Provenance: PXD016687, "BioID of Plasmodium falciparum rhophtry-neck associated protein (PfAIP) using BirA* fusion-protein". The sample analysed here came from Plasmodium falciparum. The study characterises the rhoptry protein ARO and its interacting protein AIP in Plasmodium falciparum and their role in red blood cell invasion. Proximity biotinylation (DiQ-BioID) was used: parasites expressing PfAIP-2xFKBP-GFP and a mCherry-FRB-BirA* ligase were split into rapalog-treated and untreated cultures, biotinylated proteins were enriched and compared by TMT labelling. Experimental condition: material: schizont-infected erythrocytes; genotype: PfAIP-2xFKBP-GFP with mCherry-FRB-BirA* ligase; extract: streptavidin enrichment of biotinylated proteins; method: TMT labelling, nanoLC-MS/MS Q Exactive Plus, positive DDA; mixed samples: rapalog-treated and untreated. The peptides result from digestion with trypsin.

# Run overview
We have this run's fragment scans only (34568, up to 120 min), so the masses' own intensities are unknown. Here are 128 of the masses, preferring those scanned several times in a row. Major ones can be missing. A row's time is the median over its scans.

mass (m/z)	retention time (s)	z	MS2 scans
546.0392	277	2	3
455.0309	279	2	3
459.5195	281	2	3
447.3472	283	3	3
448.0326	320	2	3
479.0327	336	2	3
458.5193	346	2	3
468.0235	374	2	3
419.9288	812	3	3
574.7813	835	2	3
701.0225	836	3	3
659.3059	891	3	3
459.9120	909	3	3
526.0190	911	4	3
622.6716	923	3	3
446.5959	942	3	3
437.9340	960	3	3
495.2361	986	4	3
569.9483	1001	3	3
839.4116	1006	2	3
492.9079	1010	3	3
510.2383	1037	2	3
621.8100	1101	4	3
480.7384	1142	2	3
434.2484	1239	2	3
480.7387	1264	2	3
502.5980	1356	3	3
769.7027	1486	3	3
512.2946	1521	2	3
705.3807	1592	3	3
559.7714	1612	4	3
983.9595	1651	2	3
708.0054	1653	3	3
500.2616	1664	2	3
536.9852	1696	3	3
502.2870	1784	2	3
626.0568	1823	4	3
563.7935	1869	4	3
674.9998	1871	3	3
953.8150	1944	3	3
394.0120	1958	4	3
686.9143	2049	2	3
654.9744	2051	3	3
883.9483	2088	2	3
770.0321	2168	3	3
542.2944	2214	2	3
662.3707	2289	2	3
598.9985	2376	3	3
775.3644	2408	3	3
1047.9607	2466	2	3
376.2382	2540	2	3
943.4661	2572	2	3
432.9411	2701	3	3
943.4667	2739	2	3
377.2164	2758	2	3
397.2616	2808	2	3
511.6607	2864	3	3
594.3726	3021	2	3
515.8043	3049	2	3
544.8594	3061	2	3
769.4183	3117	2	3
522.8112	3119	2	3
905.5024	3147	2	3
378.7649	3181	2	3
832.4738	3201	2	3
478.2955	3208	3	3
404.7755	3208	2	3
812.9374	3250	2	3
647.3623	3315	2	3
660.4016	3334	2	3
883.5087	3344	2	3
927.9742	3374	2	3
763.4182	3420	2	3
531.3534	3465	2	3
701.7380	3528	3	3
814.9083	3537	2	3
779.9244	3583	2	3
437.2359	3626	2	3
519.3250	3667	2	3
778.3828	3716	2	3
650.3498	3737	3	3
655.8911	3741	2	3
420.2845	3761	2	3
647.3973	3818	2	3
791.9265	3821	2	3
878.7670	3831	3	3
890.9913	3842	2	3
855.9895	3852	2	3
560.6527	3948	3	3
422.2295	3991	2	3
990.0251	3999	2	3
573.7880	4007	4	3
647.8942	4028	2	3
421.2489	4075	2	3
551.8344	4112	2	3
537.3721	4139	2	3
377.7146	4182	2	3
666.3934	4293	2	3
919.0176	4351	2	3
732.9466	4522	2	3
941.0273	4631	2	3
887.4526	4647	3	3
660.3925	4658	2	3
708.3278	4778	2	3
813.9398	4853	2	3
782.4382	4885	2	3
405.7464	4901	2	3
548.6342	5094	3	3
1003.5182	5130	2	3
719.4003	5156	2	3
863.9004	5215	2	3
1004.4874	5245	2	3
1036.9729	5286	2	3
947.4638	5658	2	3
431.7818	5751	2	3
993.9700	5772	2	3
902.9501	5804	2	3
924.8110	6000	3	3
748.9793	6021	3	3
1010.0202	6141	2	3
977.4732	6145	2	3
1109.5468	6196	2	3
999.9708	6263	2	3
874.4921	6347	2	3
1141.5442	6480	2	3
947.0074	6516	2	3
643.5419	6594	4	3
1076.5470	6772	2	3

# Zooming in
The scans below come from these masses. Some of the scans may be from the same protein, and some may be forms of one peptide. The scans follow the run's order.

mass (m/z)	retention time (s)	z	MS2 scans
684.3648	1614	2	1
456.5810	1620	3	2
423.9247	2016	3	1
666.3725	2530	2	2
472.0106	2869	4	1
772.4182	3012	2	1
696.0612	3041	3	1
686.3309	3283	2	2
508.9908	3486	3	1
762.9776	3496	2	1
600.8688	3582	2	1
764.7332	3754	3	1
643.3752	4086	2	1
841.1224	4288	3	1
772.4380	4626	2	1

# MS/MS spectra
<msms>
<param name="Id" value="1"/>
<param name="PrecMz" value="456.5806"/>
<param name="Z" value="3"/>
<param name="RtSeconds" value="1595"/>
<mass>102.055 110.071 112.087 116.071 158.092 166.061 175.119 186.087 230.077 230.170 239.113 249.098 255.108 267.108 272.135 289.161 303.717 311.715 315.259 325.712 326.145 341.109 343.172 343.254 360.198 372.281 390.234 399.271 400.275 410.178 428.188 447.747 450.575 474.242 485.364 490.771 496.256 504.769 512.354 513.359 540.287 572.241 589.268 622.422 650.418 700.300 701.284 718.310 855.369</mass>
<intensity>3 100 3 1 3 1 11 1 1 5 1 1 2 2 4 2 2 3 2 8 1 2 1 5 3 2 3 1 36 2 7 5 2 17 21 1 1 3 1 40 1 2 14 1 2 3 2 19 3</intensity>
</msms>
Likeliest peptide: (+229.16)-LGIHEDNANR
Chance of being right: 0.99
Alternative assignments: n/a
Source protein: Heat shock protein 86 (Q25883)
Peak identities:
102.055,immonium E
110.071,immonium H
112.087,immonium R-NH3
158.092,y1-NH3+
175.119,y1+
186.087,int(NA)
230.077,int(DN)
230.170,cleaved tag
239.113,int(HE-CO)
249.098,int(HE-H2O)
267.108,int(HE)
272.135,y2-NH3+
289.161,y2+
315.259,a1+
325.712,b4++
343.172,y3-NH3+
343.254,b1+
360.198,y3+
372.281,a2+
390.234,b5++
400.275,b2+
428.188,y7++
447.747,b6++
450.575,precursor-H2O+++
474.242,y4+
485.364,a3+
496.256,b7-NH3++
504.769,b7++
513.359,b3+
540.287,b8++
572.241,y5-NH3+
589.268,y5+
622.422,a4+
650.418,b4+
700.300,y6-H2O+
701.284,y6-NH3+
718.310,y6+
855.369,y7+

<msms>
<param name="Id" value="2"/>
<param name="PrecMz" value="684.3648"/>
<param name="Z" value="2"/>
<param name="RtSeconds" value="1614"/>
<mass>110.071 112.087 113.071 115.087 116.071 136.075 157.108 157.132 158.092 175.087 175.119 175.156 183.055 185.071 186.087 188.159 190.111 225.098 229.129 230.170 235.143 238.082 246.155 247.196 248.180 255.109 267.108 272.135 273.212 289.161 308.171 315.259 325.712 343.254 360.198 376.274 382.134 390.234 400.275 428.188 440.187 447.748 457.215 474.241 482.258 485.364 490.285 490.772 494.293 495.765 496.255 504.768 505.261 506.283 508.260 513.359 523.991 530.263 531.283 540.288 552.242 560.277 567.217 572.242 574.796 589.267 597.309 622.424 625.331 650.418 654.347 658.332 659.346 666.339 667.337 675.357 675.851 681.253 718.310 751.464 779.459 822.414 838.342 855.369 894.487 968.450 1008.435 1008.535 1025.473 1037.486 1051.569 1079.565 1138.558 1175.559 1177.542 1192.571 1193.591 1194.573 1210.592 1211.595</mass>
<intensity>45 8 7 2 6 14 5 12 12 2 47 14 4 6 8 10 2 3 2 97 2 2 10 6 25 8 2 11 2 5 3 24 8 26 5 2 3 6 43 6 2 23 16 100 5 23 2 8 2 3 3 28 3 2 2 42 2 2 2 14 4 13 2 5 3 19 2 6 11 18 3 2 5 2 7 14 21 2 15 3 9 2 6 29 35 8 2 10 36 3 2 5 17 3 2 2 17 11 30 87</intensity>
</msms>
The same neutral mass as scan 1, in a different charge state and at about the same time. Shared peaks include scan 1's y1+, y2+, y3+, y4+, y5+, y6+, y7+ and y7++.
Likeliest peptide: (+229.16)-LGIHEDNANR
Chance of being right: 0.99
Alternative assignments: n/a
Source protein: Heat shock protein 86 (Q25883)
Peak identities:
110.071,immonium H
112.087,immonium R-NH3
157.108,y1-H2O+
158.092,y1-NH3+
175.119,y1+
186.087,int(NA)
230.170,cleaved tag
267.108,int(HE)
272.135,y2-NH3+
289.161,y2+
308.171,int(GIH)
315.259,a1+
343.254,b1+
360.198,y3+
382.134,int(HED)
390.234,b5++
400.275,b2+
428.188,y7++
447.748,b6++
457.215,y4-NH3+
474.241,y4+
485.364,a3+
495.765,b7-H2O++
496.255,b7-NH3++
504.768,b7++
513.359,b3+
531.283,b8-H2O++
540.288,b8++
572.242,y5-NH3+
589.267,y5+
597.309,b9++
622.424,a4+
650.418,b4+
675.357,precursor-H2O++
675.851,precursor-NH3++
718.310,y6+
751.464,a5+
779.459,b5+
838.342,y7-NH3+
855.369,y7+
894.487,b6+
968.450,y8+
1008.535,b7+
1025.473,y9+
1051.569,a8+
1079.565,b8+

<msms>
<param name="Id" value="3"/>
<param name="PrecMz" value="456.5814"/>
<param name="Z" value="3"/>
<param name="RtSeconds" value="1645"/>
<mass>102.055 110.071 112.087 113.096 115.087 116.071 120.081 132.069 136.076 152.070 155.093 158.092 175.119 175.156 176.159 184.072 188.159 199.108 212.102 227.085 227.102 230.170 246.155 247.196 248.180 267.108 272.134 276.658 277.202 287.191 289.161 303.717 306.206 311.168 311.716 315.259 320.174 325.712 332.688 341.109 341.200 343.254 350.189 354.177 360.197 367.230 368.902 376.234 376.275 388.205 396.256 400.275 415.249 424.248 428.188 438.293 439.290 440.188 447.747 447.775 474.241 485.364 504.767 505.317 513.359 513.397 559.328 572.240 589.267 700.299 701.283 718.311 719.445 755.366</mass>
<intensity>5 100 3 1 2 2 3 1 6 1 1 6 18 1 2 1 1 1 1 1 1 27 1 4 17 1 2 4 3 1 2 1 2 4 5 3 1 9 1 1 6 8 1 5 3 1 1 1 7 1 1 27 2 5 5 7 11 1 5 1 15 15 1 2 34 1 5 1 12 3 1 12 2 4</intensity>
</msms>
The same precursor as scan 1. The peaks in common include that scan's b7++, y1+, y2+, y3+, y4+, y5+, y6+ and y7++.
Likeliest peptide: (+229.16)-LGIHEDNANR
Chance of being right: 0.99
Alternative assignments: n/a
Source protein: Heat shock protein 86 (Q25883)
Peak identities:
102.055,immonium E
110.071,immonium H
112.087,immonium R-NH3
158.092,y1-NH3+
175.119,y1+
230.170,cleaved tag
267.108,int(HE)
272.134,y2-NH3+
289.161,y2+
315.259,a1+
325.712,b4++
343.254,b1+
360.197,y3+
400.275,b2+
428.188,y7++
447.747,b6++
474.241,y4+
485.364,a3+
504.767,b7++
513.359,b3+
572.240,y5-NH3+
589.267,y5+
700.299,y6-H2O+
701.283,y6-NH3+
718.311,y6+

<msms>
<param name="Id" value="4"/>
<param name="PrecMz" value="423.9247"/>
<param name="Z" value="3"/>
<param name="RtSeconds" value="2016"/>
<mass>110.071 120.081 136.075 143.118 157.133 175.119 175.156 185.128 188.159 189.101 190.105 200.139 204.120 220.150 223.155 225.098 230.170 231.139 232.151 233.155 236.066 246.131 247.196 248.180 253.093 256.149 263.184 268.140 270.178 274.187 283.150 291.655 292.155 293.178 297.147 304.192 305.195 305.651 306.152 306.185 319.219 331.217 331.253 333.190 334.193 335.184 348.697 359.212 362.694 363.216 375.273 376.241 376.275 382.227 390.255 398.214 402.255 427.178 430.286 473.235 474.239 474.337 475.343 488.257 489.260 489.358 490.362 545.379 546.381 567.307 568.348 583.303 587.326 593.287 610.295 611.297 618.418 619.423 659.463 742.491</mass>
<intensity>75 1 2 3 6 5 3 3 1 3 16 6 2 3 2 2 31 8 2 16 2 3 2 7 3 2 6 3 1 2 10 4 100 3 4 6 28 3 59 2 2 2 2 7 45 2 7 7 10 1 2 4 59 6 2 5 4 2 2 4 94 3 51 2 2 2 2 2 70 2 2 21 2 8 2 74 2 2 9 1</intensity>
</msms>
Likeliest peptide: (+229.16)-EDHLAVK(+229.16)
Chance of being right: 0.99
Alternative assignments: n/a
Source protein: Heat shock protein 86 (Q25883)
Peak identities:
110.071,immonium H
157.133,int(LA-CO)
185.128,int(LA)
225.098,int(DH-CO)
230.170,cleaved tag
253.093,int(DH)
297.147,b3-H2O++
306.152,b3++
331.217,a1+
359.212,b1+
362.694,b4++
376.275,y1+
390.255,y5-NH3++
398.214,b5++
474.239,b2+
475.343,y2+
546.381,y3+
583.303,a3+
593.287,b3-H2O+
611.297,b3+
659.463,y4+

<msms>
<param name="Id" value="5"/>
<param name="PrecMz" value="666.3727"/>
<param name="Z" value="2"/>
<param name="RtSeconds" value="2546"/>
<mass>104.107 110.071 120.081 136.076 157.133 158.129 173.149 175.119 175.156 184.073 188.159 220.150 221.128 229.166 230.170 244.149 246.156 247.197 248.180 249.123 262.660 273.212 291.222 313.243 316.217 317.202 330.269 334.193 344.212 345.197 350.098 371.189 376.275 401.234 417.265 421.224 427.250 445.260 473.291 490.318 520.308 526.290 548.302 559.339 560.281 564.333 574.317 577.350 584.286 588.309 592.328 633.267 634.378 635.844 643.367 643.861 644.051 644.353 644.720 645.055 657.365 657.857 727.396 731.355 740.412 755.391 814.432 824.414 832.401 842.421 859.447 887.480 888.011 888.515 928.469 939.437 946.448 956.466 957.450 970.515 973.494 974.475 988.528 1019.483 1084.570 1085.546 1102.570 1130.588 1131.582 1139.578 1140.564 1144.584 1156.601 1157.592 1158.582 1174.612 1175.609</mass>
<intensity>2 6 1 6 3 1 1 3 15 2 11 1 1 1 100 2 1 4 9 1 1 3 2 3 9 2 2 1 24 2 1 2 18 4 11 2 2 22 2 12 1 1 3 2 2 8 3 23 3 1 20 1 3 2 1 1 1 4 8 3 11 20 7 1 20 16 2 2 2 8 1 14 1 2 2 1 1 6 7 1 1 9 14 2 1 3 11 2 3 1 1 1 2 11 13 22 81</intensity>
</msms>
Likeliest peptide: (+229.16)-NTFYSNK(+229.16)
Chance of being right: 0.99
Alternative assignments: n/a
Source protein: Heat shock protein 86 (Q25883)
Peak identities:
120.081,immonium F
136.076,immonium Y
230.170,cleaved tag
316.217,a1+
344.212,b1+
376.275,y1+
417.265,a2+
427.250,b2-H2O+
445.260,b2+
473.291,y2-NH3+
490.318,y2+
559.339,y3-H2O+
564.333,a3+
574.317,b3-H2O+
577.350,y3+
592.328,b3+
657.365,precursor-H2O++
657.857,precursor-NH3++
727.396,a4+
740.412,y4+
755.391,b4+
814.432,a5+
824.414,b5-H2O+
842.421,b5+
887.480,y5+
928.469,a6+
939.437,b6-NH3+
956.466,b6+
970.515,y6-H2O+
988.528,y6+

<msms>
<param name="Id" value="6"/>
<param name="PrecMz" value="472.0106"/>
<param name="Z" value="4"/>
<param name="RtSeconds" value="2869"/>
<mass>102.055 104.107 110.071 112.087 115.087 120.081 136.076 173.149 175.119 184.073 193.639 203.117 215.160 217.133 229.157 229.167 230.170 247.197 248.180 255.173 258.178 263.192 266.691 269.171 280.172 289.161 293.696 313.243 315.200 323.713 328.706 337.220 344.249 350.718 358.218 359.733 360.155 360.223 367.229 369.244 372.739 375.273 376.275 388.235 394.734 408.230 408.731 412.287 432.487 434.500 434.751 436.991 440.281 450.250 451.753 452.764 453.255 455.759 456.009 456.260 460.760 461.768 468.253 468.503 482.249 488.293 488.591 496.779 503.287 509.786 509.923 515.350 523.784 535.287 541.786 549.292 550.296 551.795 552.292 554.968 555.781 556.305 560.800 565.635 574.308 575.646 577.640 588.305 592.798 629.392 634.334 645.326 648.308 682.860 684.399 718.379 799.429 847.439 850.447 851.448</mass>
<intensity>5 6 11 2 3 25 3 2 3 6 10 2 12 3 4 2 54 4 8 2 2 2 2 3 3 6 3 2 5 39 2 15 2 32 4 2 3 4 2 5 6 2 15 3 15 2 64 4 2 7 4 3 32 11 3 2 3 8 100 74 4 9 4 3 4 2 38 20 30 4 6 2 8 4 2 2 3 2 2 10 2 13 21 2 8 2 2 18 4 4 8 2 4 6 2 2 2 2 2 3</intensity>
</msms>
Likeliest peptide: (+229.16)-RAPFDM(+15.99)FENRK(+229.16)
Chance of being right: 0.99
Alternative assignments: n/a
Source protein: Heat shock protein 86 (Q25883)
Peak identities:
102.055,immonium E
112.087,immonium R-NH3
120.081,immonium F
193.639,b1++
229.157,b2++
230.170,cleaved tag
258.178,y2-NH3++
266.691,y2++
269.171,b3-NH3++
315.200,y3-NH3++
323.713,y3++
360.155,int(PFD)
376.275,y1+
388.235,y4++
408.731,b5++
440.281,b2-NH3+
452.764,y5-H2O++
453.255,y5-NH3++
456.009,precursor-CH4SO++++
456.260,precursor-CH4SO++++ isotope
461.768,y5++
482.249,b6++
503.287,y6-CH4SO++
515.350,y2-NH3+
535.287,y6++
555.781,b7++
560.800,y7-CH4SO++
592.798,y7++
629.392,y3-NH3+
684.399,b4-NH3+
799.429,b5-NH3+

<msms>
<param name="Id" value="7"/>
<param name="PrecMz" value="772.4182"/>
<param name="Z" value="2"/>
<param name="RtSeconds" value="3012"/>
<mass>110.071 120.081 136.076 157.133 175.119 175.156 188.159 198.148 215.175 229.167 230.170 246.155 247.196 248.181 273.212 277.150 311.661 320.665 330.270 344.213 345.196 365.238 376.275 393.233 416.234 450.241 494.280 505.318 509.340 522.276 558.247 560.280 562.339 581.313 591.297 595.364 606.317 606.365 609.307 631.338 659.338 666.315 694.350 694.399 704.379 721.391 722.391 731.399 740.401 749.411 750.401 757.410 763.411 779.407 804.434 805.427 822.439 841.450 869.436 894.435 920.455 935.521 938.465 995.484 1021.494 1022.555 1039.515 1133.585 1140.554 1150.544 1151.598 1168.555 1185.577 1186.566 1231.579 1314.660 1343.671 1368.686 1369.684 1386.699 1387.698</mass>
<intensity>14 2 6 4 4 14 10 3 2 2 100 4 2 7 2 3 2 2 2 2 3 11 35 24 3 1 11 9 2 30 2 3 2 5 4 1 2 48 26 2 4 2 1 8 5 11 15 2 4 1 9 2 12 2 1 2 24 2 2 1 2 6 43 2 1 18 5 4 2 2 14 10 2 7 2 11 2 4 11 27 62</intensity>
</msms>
Likeliest peptide: (+229.16)-YESITDTQ(+0.98)K(+229.16)
Chance of being right: 0.99
Alternative assignments: n/a
Source protein: Heat shock protein 86 (Q25883)
Peak identities:
136.076,immonium Y
230.170,cleaved tag
365.238,a1+
376.275,y1+
393.233,b1+
494.280,a2+
505.318,y2+
522.276,b2+
581.313,a3+
591.297,b3-H2O+
606.365,y3+
609.307,b3+
694.399,a4+
704.379,b4-H2O+
721.391,y4+
722.391,b4+
763.411,precursor-H2O++
804.434,y5-H2O+
805.427,b5-H2O+
822.439,y5+
920.455,b6-H2O+
935.521,y6+
938.465,b6+
1021.494,b7-H2O+
1022.555,y7+
1039.515,b7+
1133.585,y8-H2O+
1140.554,a8+
1150.544,b8-H2O+
1151.598,y8+
1168.555,b8+

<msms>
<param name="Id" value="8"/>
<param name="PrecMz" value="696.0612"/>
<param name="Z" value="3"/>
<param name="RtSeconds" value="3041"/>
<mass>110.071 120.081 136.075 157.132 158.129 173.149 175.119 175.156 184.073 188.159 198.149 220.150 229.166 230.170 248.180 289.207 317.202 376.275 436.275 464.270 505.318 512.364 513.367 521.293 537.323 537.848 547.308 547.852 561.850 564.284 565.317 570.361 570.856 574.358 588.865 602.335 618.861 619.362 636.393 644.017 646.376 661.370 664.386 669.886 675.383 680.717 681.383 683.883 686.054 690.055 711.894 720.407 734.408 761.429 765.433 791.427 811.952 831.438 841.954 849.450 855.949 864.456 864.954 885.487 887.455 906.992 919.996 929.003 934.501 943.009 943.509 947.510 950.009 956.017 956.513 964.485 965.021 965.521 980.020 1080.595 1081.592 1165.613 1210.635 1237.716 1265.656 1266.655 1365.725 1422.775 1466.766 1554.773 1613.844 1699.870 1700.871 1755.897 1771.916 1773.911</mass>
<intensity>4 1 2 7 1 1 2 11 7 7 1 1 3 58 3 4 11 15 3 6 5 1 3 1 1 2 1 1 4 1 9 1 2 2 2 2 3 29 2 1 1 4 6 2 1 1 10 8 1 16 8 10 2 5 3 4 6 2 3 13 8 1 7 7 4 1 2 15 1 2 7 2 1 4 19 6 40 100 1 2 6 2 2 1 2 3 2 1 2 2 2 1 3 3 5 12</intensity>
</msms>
Likeliest peptide: (+229.16)-SFTVTK(+229.16)DETNEK(+229.16)
Chance of being right: 0.99
Alternative assignments: n/a
Source protein: Heat shock protein 86 (Q25883)
Peak identities:
120.081,immonium F
230.170,cleaved tag
289.207,a1+
317.202,b1+
376.275,y1+
436.275,a2+
464.270,b2+
505.318,y2+
537.323,a3+
547.308,b3-H2O+
561.850,b6++
565.317,b3+
602.335,y3-NH3+
619.362,y3+
636.393,a4+
646.376,b4-H2O+
661.370,y7++
664.386,b4+
683.883,b8++
690.055,precursor-H2O+++
711.894,y8++
720.407,y4+
734.408,b9++
761.429,y9++
765.433,b5+
791.427,b10++
811.952,y10++
831.438,y5-H2O+
849.450,y5+
855.949,b11++
885.487,y11++
964.485,y6+
1237.716,b7+
1422.775,y8+

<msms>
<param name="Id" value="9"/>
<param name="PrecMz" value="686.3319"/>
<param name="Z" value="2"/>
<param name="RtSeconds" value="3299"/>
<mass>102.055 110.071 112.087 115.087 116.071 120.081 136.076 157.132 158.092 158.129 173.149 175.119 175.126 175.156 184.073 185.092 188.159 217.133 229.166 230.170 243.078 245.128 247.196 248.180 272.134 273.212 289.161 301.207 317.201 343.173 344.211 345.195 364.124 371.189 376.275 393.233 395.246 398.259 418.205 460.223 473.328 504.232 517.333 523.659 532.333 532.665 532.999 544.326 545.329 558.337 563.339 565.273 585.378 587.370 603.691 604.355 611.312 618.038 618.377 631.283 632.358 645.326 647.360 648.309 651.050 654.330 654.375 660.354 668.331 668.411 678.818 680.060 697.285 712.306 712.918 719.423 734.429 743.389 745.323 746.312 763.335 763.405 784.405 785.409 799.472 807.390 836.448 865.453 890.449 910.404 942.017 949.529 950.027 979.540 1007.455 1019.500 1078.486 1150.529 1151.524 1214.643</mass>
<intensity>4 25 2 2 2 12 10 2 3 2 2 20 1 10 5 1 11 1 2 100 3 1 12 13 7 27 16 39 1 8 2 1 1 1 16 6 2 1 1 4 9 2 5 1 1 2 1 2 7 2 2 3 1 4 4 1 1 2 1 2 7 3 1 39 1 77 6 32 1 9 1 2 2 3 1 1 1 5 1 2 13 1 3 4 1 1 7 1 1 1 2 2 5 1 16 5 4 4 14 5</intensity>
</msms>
Likeliest peptide: (+229.16)-APFDM(+15.99)FENR
Chance of being right: 0.99
Alternative assignments: n/a
Source protein: Heat shock protein 86 (Q25883)
Peak identities:
102.055,immonium E
112.087,immonium R-NH3
120.081,immonium F
158.092,y1-NH3+
175.119,y1+
230.170,cleaved tag
272.134,y2-NH3+
273.212,a1+
289.161,y2+
301.207,b1+
398.259,b2+
418.205,y3+
517.333,a3+
545.329,b3+
565.273,y4+
632.358,a4+
648.309,y5-CH4SO+
654.330,precursor-CH4SO++
660.354,b4+
712.306,y5+
743.389,b5-CH4SO+
763.335,y6-CH4SO+
807.390,b5+
910.404,y7-CH4SO+
1007.455,y8-CH4SO+
1019.500,b7-CH4SO+

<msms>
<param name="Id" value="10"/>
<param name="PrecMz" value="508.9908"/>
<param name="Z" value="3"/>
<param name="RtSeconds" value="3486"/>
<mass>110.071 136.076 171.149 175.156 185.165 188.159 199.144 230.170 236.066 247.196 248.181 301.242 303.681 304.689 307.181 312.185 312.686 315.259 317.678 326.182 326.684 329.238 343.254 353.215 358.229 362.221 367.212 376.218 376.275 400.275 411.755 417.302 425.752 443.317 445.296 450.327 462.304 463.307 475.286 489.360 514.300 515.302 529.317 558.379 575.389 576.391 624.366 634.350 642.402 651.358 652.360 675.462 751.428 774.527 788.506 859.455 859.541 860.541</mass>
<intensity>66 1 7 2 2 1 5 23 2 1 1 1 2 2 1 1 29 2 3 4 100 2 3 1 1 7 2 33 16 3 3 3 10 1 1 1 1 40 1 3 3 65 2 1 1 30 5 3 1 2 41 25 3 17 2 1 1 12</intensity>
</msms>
Likeliest peptide: (+229.16)-VADHVVVISK(+229.16)
Chance of being right: 0.99
Alternative assignments: n/a
Source protein: Heat shock protein 86 (Q25883)
Peak identities:
110.071,immonium H
171.149,int(VV-CO)
199.144,int(VV)
230.170,cleaved tag
301.242,a1+
317.678,b4-H2O++
326.684,b4++
329.238,b1+
367.212,b5-H2O++
376.218,b5++
376.275,y1+
400.275,b2+
425.752,b6++
445.296,y2-H2O+
463.307,y2+
475.286,b7++
515.302,b3+
558.379,y3-H2O+
576.391,y3+
624.366,a4+
634.350,b4-H2O+
652.360,b4+
675.462,y4+
751.428,b5+
774.527,y5+

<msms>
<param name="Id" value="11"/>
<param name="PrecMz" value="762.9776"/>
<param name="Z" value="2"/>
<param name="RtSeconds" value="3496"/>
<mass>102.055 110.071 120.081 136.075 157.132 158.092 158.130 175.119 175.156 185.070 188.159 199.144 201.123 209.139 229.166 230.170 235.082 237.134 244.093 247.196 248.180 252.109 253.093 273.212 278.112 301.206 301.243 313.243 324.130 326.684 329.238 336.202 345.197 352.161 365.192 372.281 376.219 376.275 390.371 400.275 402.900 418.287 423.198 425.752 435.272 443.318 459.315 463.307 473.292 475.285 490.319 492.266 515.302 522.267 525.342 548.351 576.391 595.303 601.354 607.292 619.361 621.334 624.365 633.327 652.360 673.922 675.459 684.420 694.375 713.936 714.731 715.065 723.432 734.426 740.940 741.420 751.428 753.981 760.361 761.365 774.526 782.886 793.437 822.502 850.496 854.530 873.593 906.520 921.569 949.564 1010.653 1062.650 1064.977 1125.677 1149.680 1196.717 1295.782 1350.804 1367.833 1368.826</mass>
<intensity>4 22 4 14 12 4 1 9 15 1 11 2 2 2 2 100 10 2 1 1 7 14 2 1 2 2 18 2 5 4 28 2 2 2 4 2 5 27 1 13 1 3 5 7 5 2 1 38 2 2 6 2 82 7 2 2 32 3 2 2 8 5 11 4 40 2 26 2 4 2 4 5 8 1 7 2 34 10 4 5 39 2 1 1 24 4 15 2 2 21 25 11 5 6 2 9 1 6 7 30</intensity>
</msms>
Same neutral mass as scan 10, at another charge and at about the same time. The peaks in common include scan 10's b5++, b6++, b7++, y1+, y2+, y3+, y4+ and y5+.
Likeliest peptide: (+229.16)-VADHVVVISK(+229.16)
Chance of being right: 0.99
Alternative assignments: n/a
Source protein: Heat shock protein 86 (Q25883)
Peak identities:
110.071,immonium H
199.144,int(VV)
201.123,int(IS)
209.139,int(HV-CO)
230.170,cleaved tag
237.134,int(HV)
253.093,int(DH)
301.243,a1+
324.130,int(ADH)
329.238,b1+
336.202,int(HVV)
352.161,int(DHV)
372.281,a2+
376.219,b5++
376.275,y1+
400.275,b2+
423.198,int(ADHV)
425.752,b6++
435.272,int(HVVV)
463.307,y2+
475.285,b7++
515.302,b3+
576.391,y3+
624.365,a4+
652.360,b4+
675.459,y4+
723.432,a5+
751.428,b5+
774.526,y5+
822.502,a6+
850.496,b6+
873.593,y6+
921.569,a7+
949.564,b7+
1010.653,y7+
1062.650,b8+
1125.677,y8+
1149.680,b9+
1196.717,y9+

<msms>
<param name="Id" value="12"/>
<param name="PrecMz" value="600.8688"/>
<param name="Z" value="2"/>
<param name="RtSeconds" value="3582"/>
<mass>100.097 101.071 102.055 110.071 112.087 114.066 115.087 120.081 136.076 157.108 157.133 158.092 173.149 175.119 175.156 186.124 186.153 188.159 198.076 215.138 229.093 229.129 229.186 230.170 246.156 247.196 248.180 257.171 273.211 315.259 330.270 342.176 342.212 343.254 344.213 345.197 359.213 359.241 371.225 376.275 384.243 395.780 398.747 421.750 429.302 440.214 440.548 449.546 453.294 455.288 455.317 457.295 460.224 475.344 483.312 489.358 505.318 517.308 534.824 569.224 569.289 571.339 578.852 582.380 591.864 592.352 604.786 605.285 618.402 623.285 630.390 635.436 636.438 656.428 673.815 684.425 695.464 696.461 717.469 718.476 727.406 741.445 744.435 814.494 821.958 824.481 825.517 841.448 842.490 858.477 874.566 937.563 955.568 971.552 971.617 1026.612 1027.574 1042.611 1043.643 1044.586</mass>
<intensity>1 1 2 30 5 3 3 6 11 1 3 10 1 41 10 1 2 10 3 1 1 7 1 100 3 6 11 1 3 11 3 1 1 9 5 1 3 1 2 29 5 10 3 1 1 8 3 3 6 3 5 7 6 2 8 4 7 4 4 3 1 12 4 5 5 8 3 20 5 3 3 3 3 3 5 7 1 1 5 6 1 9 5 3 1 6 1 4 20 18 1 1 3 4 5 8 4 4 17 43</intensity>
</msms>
Likeliest peptide: (+229.16)-INNLGTIAR
Chance of being right: 0.99
Alternative assignments: n/a
Source protein: Heat shock protein 86 (Q25883)
Peak identities:
112.087,immonium R-NH3
157.108,y1-H2O+
158.092,y1-NH3+
175.119,y1+
229.129,y2-NH3+
230.170,cleaved tag
246.156,y2+
315.259,a1+
342.176,int(NNL)
342.212,y3-NH3+
343.254,b1+
359.241,y3+
429.302,a2+
457.295,b2+
517.308,y5+
571.339,b3+
591.864,precursor-H2O++
592.352,precursor-NH3++
630.390,y6+
656.428,a4+
684.425,b4+
727.406,y7-NH3+
741.445,b5+
744.435,y7+
814.494,a6+
824.481,b6-H2O+
841.448,y8-NH3+
842.490,b6+
858.477,y8+
937.563,b7-H2O+
955.568,b7+
1026.612,b8+

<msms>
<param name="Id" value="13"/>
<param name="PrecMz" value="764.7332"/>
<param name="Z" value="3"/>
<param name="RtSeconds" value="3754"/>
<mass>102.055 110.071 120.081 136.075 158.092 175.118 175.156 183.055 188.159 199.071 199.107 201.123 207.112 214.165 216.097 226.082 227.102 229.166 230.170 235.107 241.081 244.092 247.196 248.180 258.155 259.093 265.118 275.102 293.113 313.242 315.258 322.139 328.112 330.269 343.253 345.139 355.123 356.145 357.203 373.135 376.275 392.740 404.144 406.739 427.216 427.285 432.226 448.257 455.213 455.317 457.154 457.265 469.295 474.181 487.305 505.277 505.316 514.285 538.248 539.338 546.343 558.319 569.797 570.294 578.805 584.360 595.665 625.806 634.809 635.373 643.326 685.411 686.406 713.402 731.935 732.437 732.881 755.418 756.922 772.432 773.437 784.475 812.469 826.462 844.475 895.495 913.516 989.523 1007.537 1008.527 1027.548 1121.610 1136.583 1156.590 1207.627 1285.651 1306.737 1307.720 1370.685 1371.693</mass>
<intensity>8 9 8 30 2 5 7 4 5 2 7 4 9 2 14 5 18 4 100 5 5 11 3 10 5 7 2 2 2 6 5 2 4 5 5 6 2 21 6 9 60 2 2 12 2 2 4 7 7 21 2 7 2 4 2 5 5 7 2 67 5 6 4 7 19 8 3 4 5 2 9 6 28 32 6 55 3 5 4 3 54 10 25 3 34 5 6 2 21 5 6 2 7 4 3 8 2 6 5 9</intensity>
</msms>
Likeliest peptide: K(+229.16)PEEVTNEEYASFYK(+229.16)
Chance of being right: 0.98
Alternative assignments: n/a
Source protein: Heat shock protein 86 (Q25883)
Peak identities:
102.055,immonium E
120.081,immonium F
136.075,immonium Y
199.107,int(PE-CO)
201.123,int(VT)
207.112,int(YA-CO)
216.097,int(TN)
226.082,int(NE-H2O)
227.102,int(PE)
230.170,cleaved tag
235.107,int(YA)
241.081,int(EE-H2O)
244.092,int(NE)
259.093,int(EE)
265.118,int(EY-CO)
275.102,int(EY-H2O)
293.113,int(EY)
322.139,int(YAS)
330.269,a1+
345.139,int(TNE)
355.123,int(NEE-H2O)
356.145,int(PEE)
357.203,b4++
373.135,int(NEE)
376.275,y1+
406.739,b5++
448.257,b6-H2O++
455.213,int(PEEV)
455.317,b2+
457.265,b6++
474.181,int(TNEE)
505.277,b7-H2O++
514.285,b7++
539.338,y2+
569.797,b8-H2O++
570.294,b8-NH3++
578.805,b8++
584.360,b3+
634.809,b9-NH3++
643.326,b9++
685.411,a4+
686.406,y3+
713.402,b4+
773.437,y4+
784.475,a5+
812.469,b5+
826.462,y5-H2O+
844.475,y5+
913.516,b6+
989.523,y6-H2O+
1007.537,y6+
1136.583,y7+
1285.651,b9+

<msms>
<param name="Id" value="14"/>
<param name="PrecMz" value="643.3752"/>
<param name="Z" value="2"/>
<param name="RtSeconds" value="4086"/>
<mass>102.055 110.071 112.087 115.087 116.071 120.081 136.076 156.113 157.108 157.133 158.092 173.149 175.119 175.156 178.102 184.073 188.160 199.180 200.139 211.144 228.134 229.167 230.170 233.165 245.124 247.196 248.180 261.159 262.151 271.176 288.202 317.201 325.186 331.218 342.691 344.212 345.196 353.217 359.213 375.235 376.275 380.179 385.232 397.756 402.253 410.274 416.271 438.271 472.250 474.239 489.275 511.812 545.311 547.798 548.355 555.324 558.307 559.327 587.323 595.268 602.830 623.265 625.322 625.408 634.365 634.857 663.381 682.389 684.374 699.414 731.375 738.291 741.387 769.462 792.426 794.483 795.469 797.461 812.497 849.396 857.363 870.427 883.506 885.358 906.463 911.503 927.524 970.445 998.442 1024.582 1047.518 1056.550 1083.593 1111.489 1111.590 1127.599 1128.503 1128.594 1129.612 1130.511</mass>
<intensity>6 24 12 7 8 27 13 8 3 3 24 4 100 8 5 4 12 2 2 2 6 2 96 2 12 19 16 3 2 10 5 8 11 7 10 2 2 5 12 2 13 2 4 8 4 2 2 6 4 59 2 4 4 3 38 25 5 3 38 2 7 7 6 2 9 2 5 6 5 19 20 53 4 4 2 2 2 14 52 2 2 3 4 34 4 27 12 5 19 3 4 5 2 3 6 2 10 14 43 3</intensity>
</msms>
Likeliest peptide: (+229.16)-EDLPLNISR
Chance of being right: 0.90
Alternative assignments: n/a
Source protein: Heat shock protein 86 (Q25883)
Peak identities:
102.055,immonium E
112.087,immonium R-NH3
157.108,y1-H2O+
158.092,y1-NH3+
175.119,y1+
230.170,cleaved tag
245.124,y2-NH3+
262.151,y2+
325.186,int(PLN)
331.218,a1+
359.213,b1+
375.235,y3+
438.271,int(LPLN)
472.250,y4-NH3+
474.239,b2+
489.275,y4+
559.327,a3+
587.323,b3+
634.365,precursor-H2O++
634.857,precursor-NH3++
682.389,y6-NH3+
684.374,b4+
699.414,y6+
769.462,a5+
794.483,y7-H2O+
795.469,y7-NH3+
797.461,b5+
812.497,y7+
883.506,a6+
911.503,b6+
927.524,y8+
1024.582,b7+

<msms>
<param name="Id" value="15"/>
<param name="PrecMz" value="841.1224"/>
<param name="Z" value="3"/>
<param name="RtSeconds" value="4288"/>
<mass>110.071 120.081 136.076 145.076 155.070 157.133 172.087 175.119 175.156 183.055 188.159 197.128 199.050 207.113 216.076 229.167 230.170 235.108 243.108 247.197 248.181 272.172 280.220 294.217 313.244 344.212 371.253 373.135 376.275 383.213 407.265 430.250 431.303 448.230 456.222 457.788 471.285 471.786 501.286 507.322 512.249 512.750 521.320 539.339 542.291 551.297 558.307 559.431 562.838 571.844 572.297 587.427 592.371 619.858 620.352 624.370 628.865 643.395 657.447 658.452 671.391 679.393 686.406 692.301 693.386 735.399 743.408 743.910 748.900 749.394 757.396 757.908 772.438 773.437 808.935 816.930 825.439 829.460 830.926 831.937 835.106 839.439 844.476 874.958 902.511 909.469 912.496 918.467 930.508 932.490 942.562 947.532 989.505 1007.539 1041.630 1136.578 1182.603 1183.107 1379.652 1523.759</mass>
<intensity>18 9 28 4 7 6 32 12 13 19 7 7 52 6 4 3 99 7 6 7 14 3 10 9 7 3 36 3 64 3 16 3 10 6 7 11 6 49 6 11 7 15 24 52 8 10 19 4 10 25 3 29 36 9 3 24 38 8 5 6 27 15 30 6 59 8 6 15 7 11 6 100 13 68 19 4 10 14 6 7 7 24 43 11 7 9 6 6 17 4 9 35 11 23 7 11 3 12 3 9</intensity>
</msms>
Against scan 13, this peptide measures about 229.17 Da heavier. The peaks in common include that scan's y1+, y2+, y3+, y4+, y5+, y6+ and y7+. Shifted by that mass, divided by the ion's charge: scan 13's b4+ to 942.562, b4++ to 471.786, b5+ to 1041.630, b5++ to 521.320, b6++ to 571.844.
Likeliest peptide: (+229.16)-K(+229.16)PEEVTNEEYASFYK(+229.16)
Chance of being right: 0.99
Alternative assignments: n/a
Source protein: Heat shock protein 86 (Q25883)
Peak identities:
120.081,immonium F
136.076,immonium Y
207.113,int(YA-CO)
230.170,cleaved tag
235.108,int(YA)
294.217,b1++
373.135,int(NEE)
376.275,y1+
407.265,b3++
471.786,b4++
521.320,b5++
539.339,y2+
559.431,a1+
562.838,b6-H2O++
571.844,b6++
587.427,b1+
619.858,b7-H2O++
620.352,b7-NH3++
628.865,b7++
686.406,y3+
693.386,b8++
748.900,b9-H2O++
749.394,b9-NH3++
757.908,b9++
773.437,y4+
830.926,b10-NH3++
835.106,precursor-H2O+++
839.439,b10++
844.476,y5+
874.958,b11++
909.469,b12-H2O++
918.467,b12++
942.562,b4+
1007.539,y6+
1041.630,b5+
1136.578,y7+

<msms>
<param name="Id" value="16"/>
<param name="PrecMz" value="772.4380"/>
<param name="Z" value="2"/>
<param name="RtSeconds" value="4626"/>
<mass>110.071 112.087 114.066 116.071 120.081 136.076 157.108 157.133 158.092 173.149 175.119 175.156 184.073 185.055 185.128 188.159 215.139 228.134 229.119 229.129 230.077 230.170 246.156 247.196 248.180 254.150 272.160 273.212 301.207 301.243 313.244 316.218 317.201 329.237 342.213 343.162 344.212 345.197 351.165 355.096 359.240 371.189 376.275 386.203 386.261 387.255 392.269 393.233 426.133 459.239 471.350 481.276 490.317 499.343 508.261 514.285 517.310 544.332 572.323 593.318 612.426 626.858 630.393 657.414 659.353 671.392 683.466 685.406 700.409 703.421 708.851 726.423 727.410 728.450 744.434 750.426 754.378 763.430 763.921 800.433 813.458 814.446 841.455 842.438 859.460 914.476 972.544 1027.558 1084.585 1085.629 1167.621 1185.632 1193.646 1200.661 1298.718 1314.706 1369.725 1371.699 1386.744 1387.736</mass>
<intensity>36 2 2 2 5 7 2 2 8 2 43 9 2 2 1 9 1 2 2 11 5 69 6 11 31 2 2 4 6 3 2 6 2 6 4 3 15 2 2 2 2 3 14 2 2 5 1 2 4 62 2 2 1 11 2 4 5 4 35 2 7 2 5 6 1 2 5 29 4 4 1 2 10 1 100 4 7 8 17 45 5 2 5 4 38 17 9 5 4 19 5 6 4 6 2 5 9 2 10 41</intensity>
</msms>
Relative to scan 12, this peptide measures about 343.14 Da heavier. Shared peaks include that scan's y1+, y2+, y3+, y5+, y6+ and y7+. Shifted by that mass: that scan's b2+ to 800.433 (b5+ here), b3+ to 914.476 (b6+ here), b4+ to 1027.558 (b7+ here), b5+ to 1084.585 (b8+ here), b6+ to 1185.632 (b9+ here).
Likeliest peptide: (+229.16)-NDLIN(+0.98)NLGTIAR
Chance of being right: 0.99
Alternative assignments: n/a
Source protein: Heat shock protein 86 (Q25883)
Peak identities:
112.087,immonium R-NH3
157.108,y1-H2O+
157.133,int(IA-CO)
158.092,y1-NH3+
175.119,y1+
185.128,int(IA)
215.139,int(TI)
228.134,int(NL)
229.119,int(DL)
229.129,y2-NH3+
230.077,int(N(+0.98)N)
230.170,cleaved tag
246.156,y2+
254.150,int(LGT-H2O)
272.160,int(LGT)
316.218,a1+
342.213,y3-NH3+
343.162,int(IN(+0.98)N)
344.212,b1+
359.240,y3+
386.203,int(NLGT)
459.239,b2+
517.310,y5+
544.332,a3+
572.323,b3+
630.393,y6+
657.414,a4+
685.406,b4+
726.423,y7-H2O+
727.410,y7-NH3+
744.434,y7+
763.430,precursor-H2O++
763.921,precursor-NH3++
800.433,b5+
841.455,y8-H2O+
842.438,y8-NH3+
859.460,y8+
914.476,b6+
972.544,y9+
1027.558,b7+
1084.585,b8+
1085.629,y10+
1167.621,b9-H2O+
1185.632,b9+
1200.661,y11+
1298.718,b10+

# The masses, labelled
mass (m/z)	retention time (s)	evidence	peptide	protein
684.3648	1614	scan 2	(+229.16)-LGIHEDNANR	Heat shock protein 86 (Q25883)
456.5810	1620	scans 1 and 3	(+229.16)-LGIHEDNANR	Heat shock protein 86 (Q25883)
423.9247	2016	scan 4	(+229.16)-EDHLAVK(+229.16)	Heat shock protein 86 (Q25883)
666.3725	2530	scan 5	(+229.16)-NTFYSNK(+229.16)	Heat shock protein 86 (Q25883)
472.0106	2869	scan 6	(+229.16)-RAPFDM(+15.99)FENRK(+229.16)	Heat shock protein 86 (Q25883)
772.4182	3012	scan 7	(+229.16)-YESITDTQ(+0.98)K(+229.16)	Heat shock protein 86 (Q25883)
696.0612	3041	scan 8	(+229.16)-SFTVTK(+229.16)DETNEK(+229.16)	Heat shock protein 86 (Q25883)
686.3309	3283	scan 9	(+229.16)-APFDM(+15.99)FENR	Heat shock protein 86 (Q25883)
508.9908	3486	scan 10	(+229.16)-VADHVVVISK(+229.16)	Heat shock protein 86 (Q25883)
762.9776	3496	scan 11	(+229.16)-VADHVVVISK(+229.16)	Heat shock protein 86 (Q25883)
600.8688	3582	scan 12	(+229.16)-INNLGTIAR	Heat shock protein 86 (Q25883)
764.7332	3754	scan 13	K(+229.16)PEEVTNEEYASFYK(+229.16)	Heat shock protein 86 (Q25883)
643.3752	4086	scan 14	(+229.16)-EDLPLNISR	Heat shock protein 86 (Q25883)
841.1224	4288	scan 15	(+229.16)-K(+229.16)PEEVTNEEYASFYK(+229.16)	Heat shock protein 86 (Q25883)
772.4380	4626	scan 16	(+229.16)-NDLIN(+0.98)NLGTIAR	Heat shock protein 86 (Q25883)

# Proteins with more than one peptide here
- Scans 1, 2, 3, 4, 5, 6, 7, 8, 9, 10, 11, 12, 13, 14, 15 and 16: 12 peptides of Heat shock protein 86 (Q25883). These scans cover residues 21-27, 47-55, 87-98, 130-139, 155-166, 321-335, 342-348, 367-377, 413-421 and 468-477 of its 747 residues.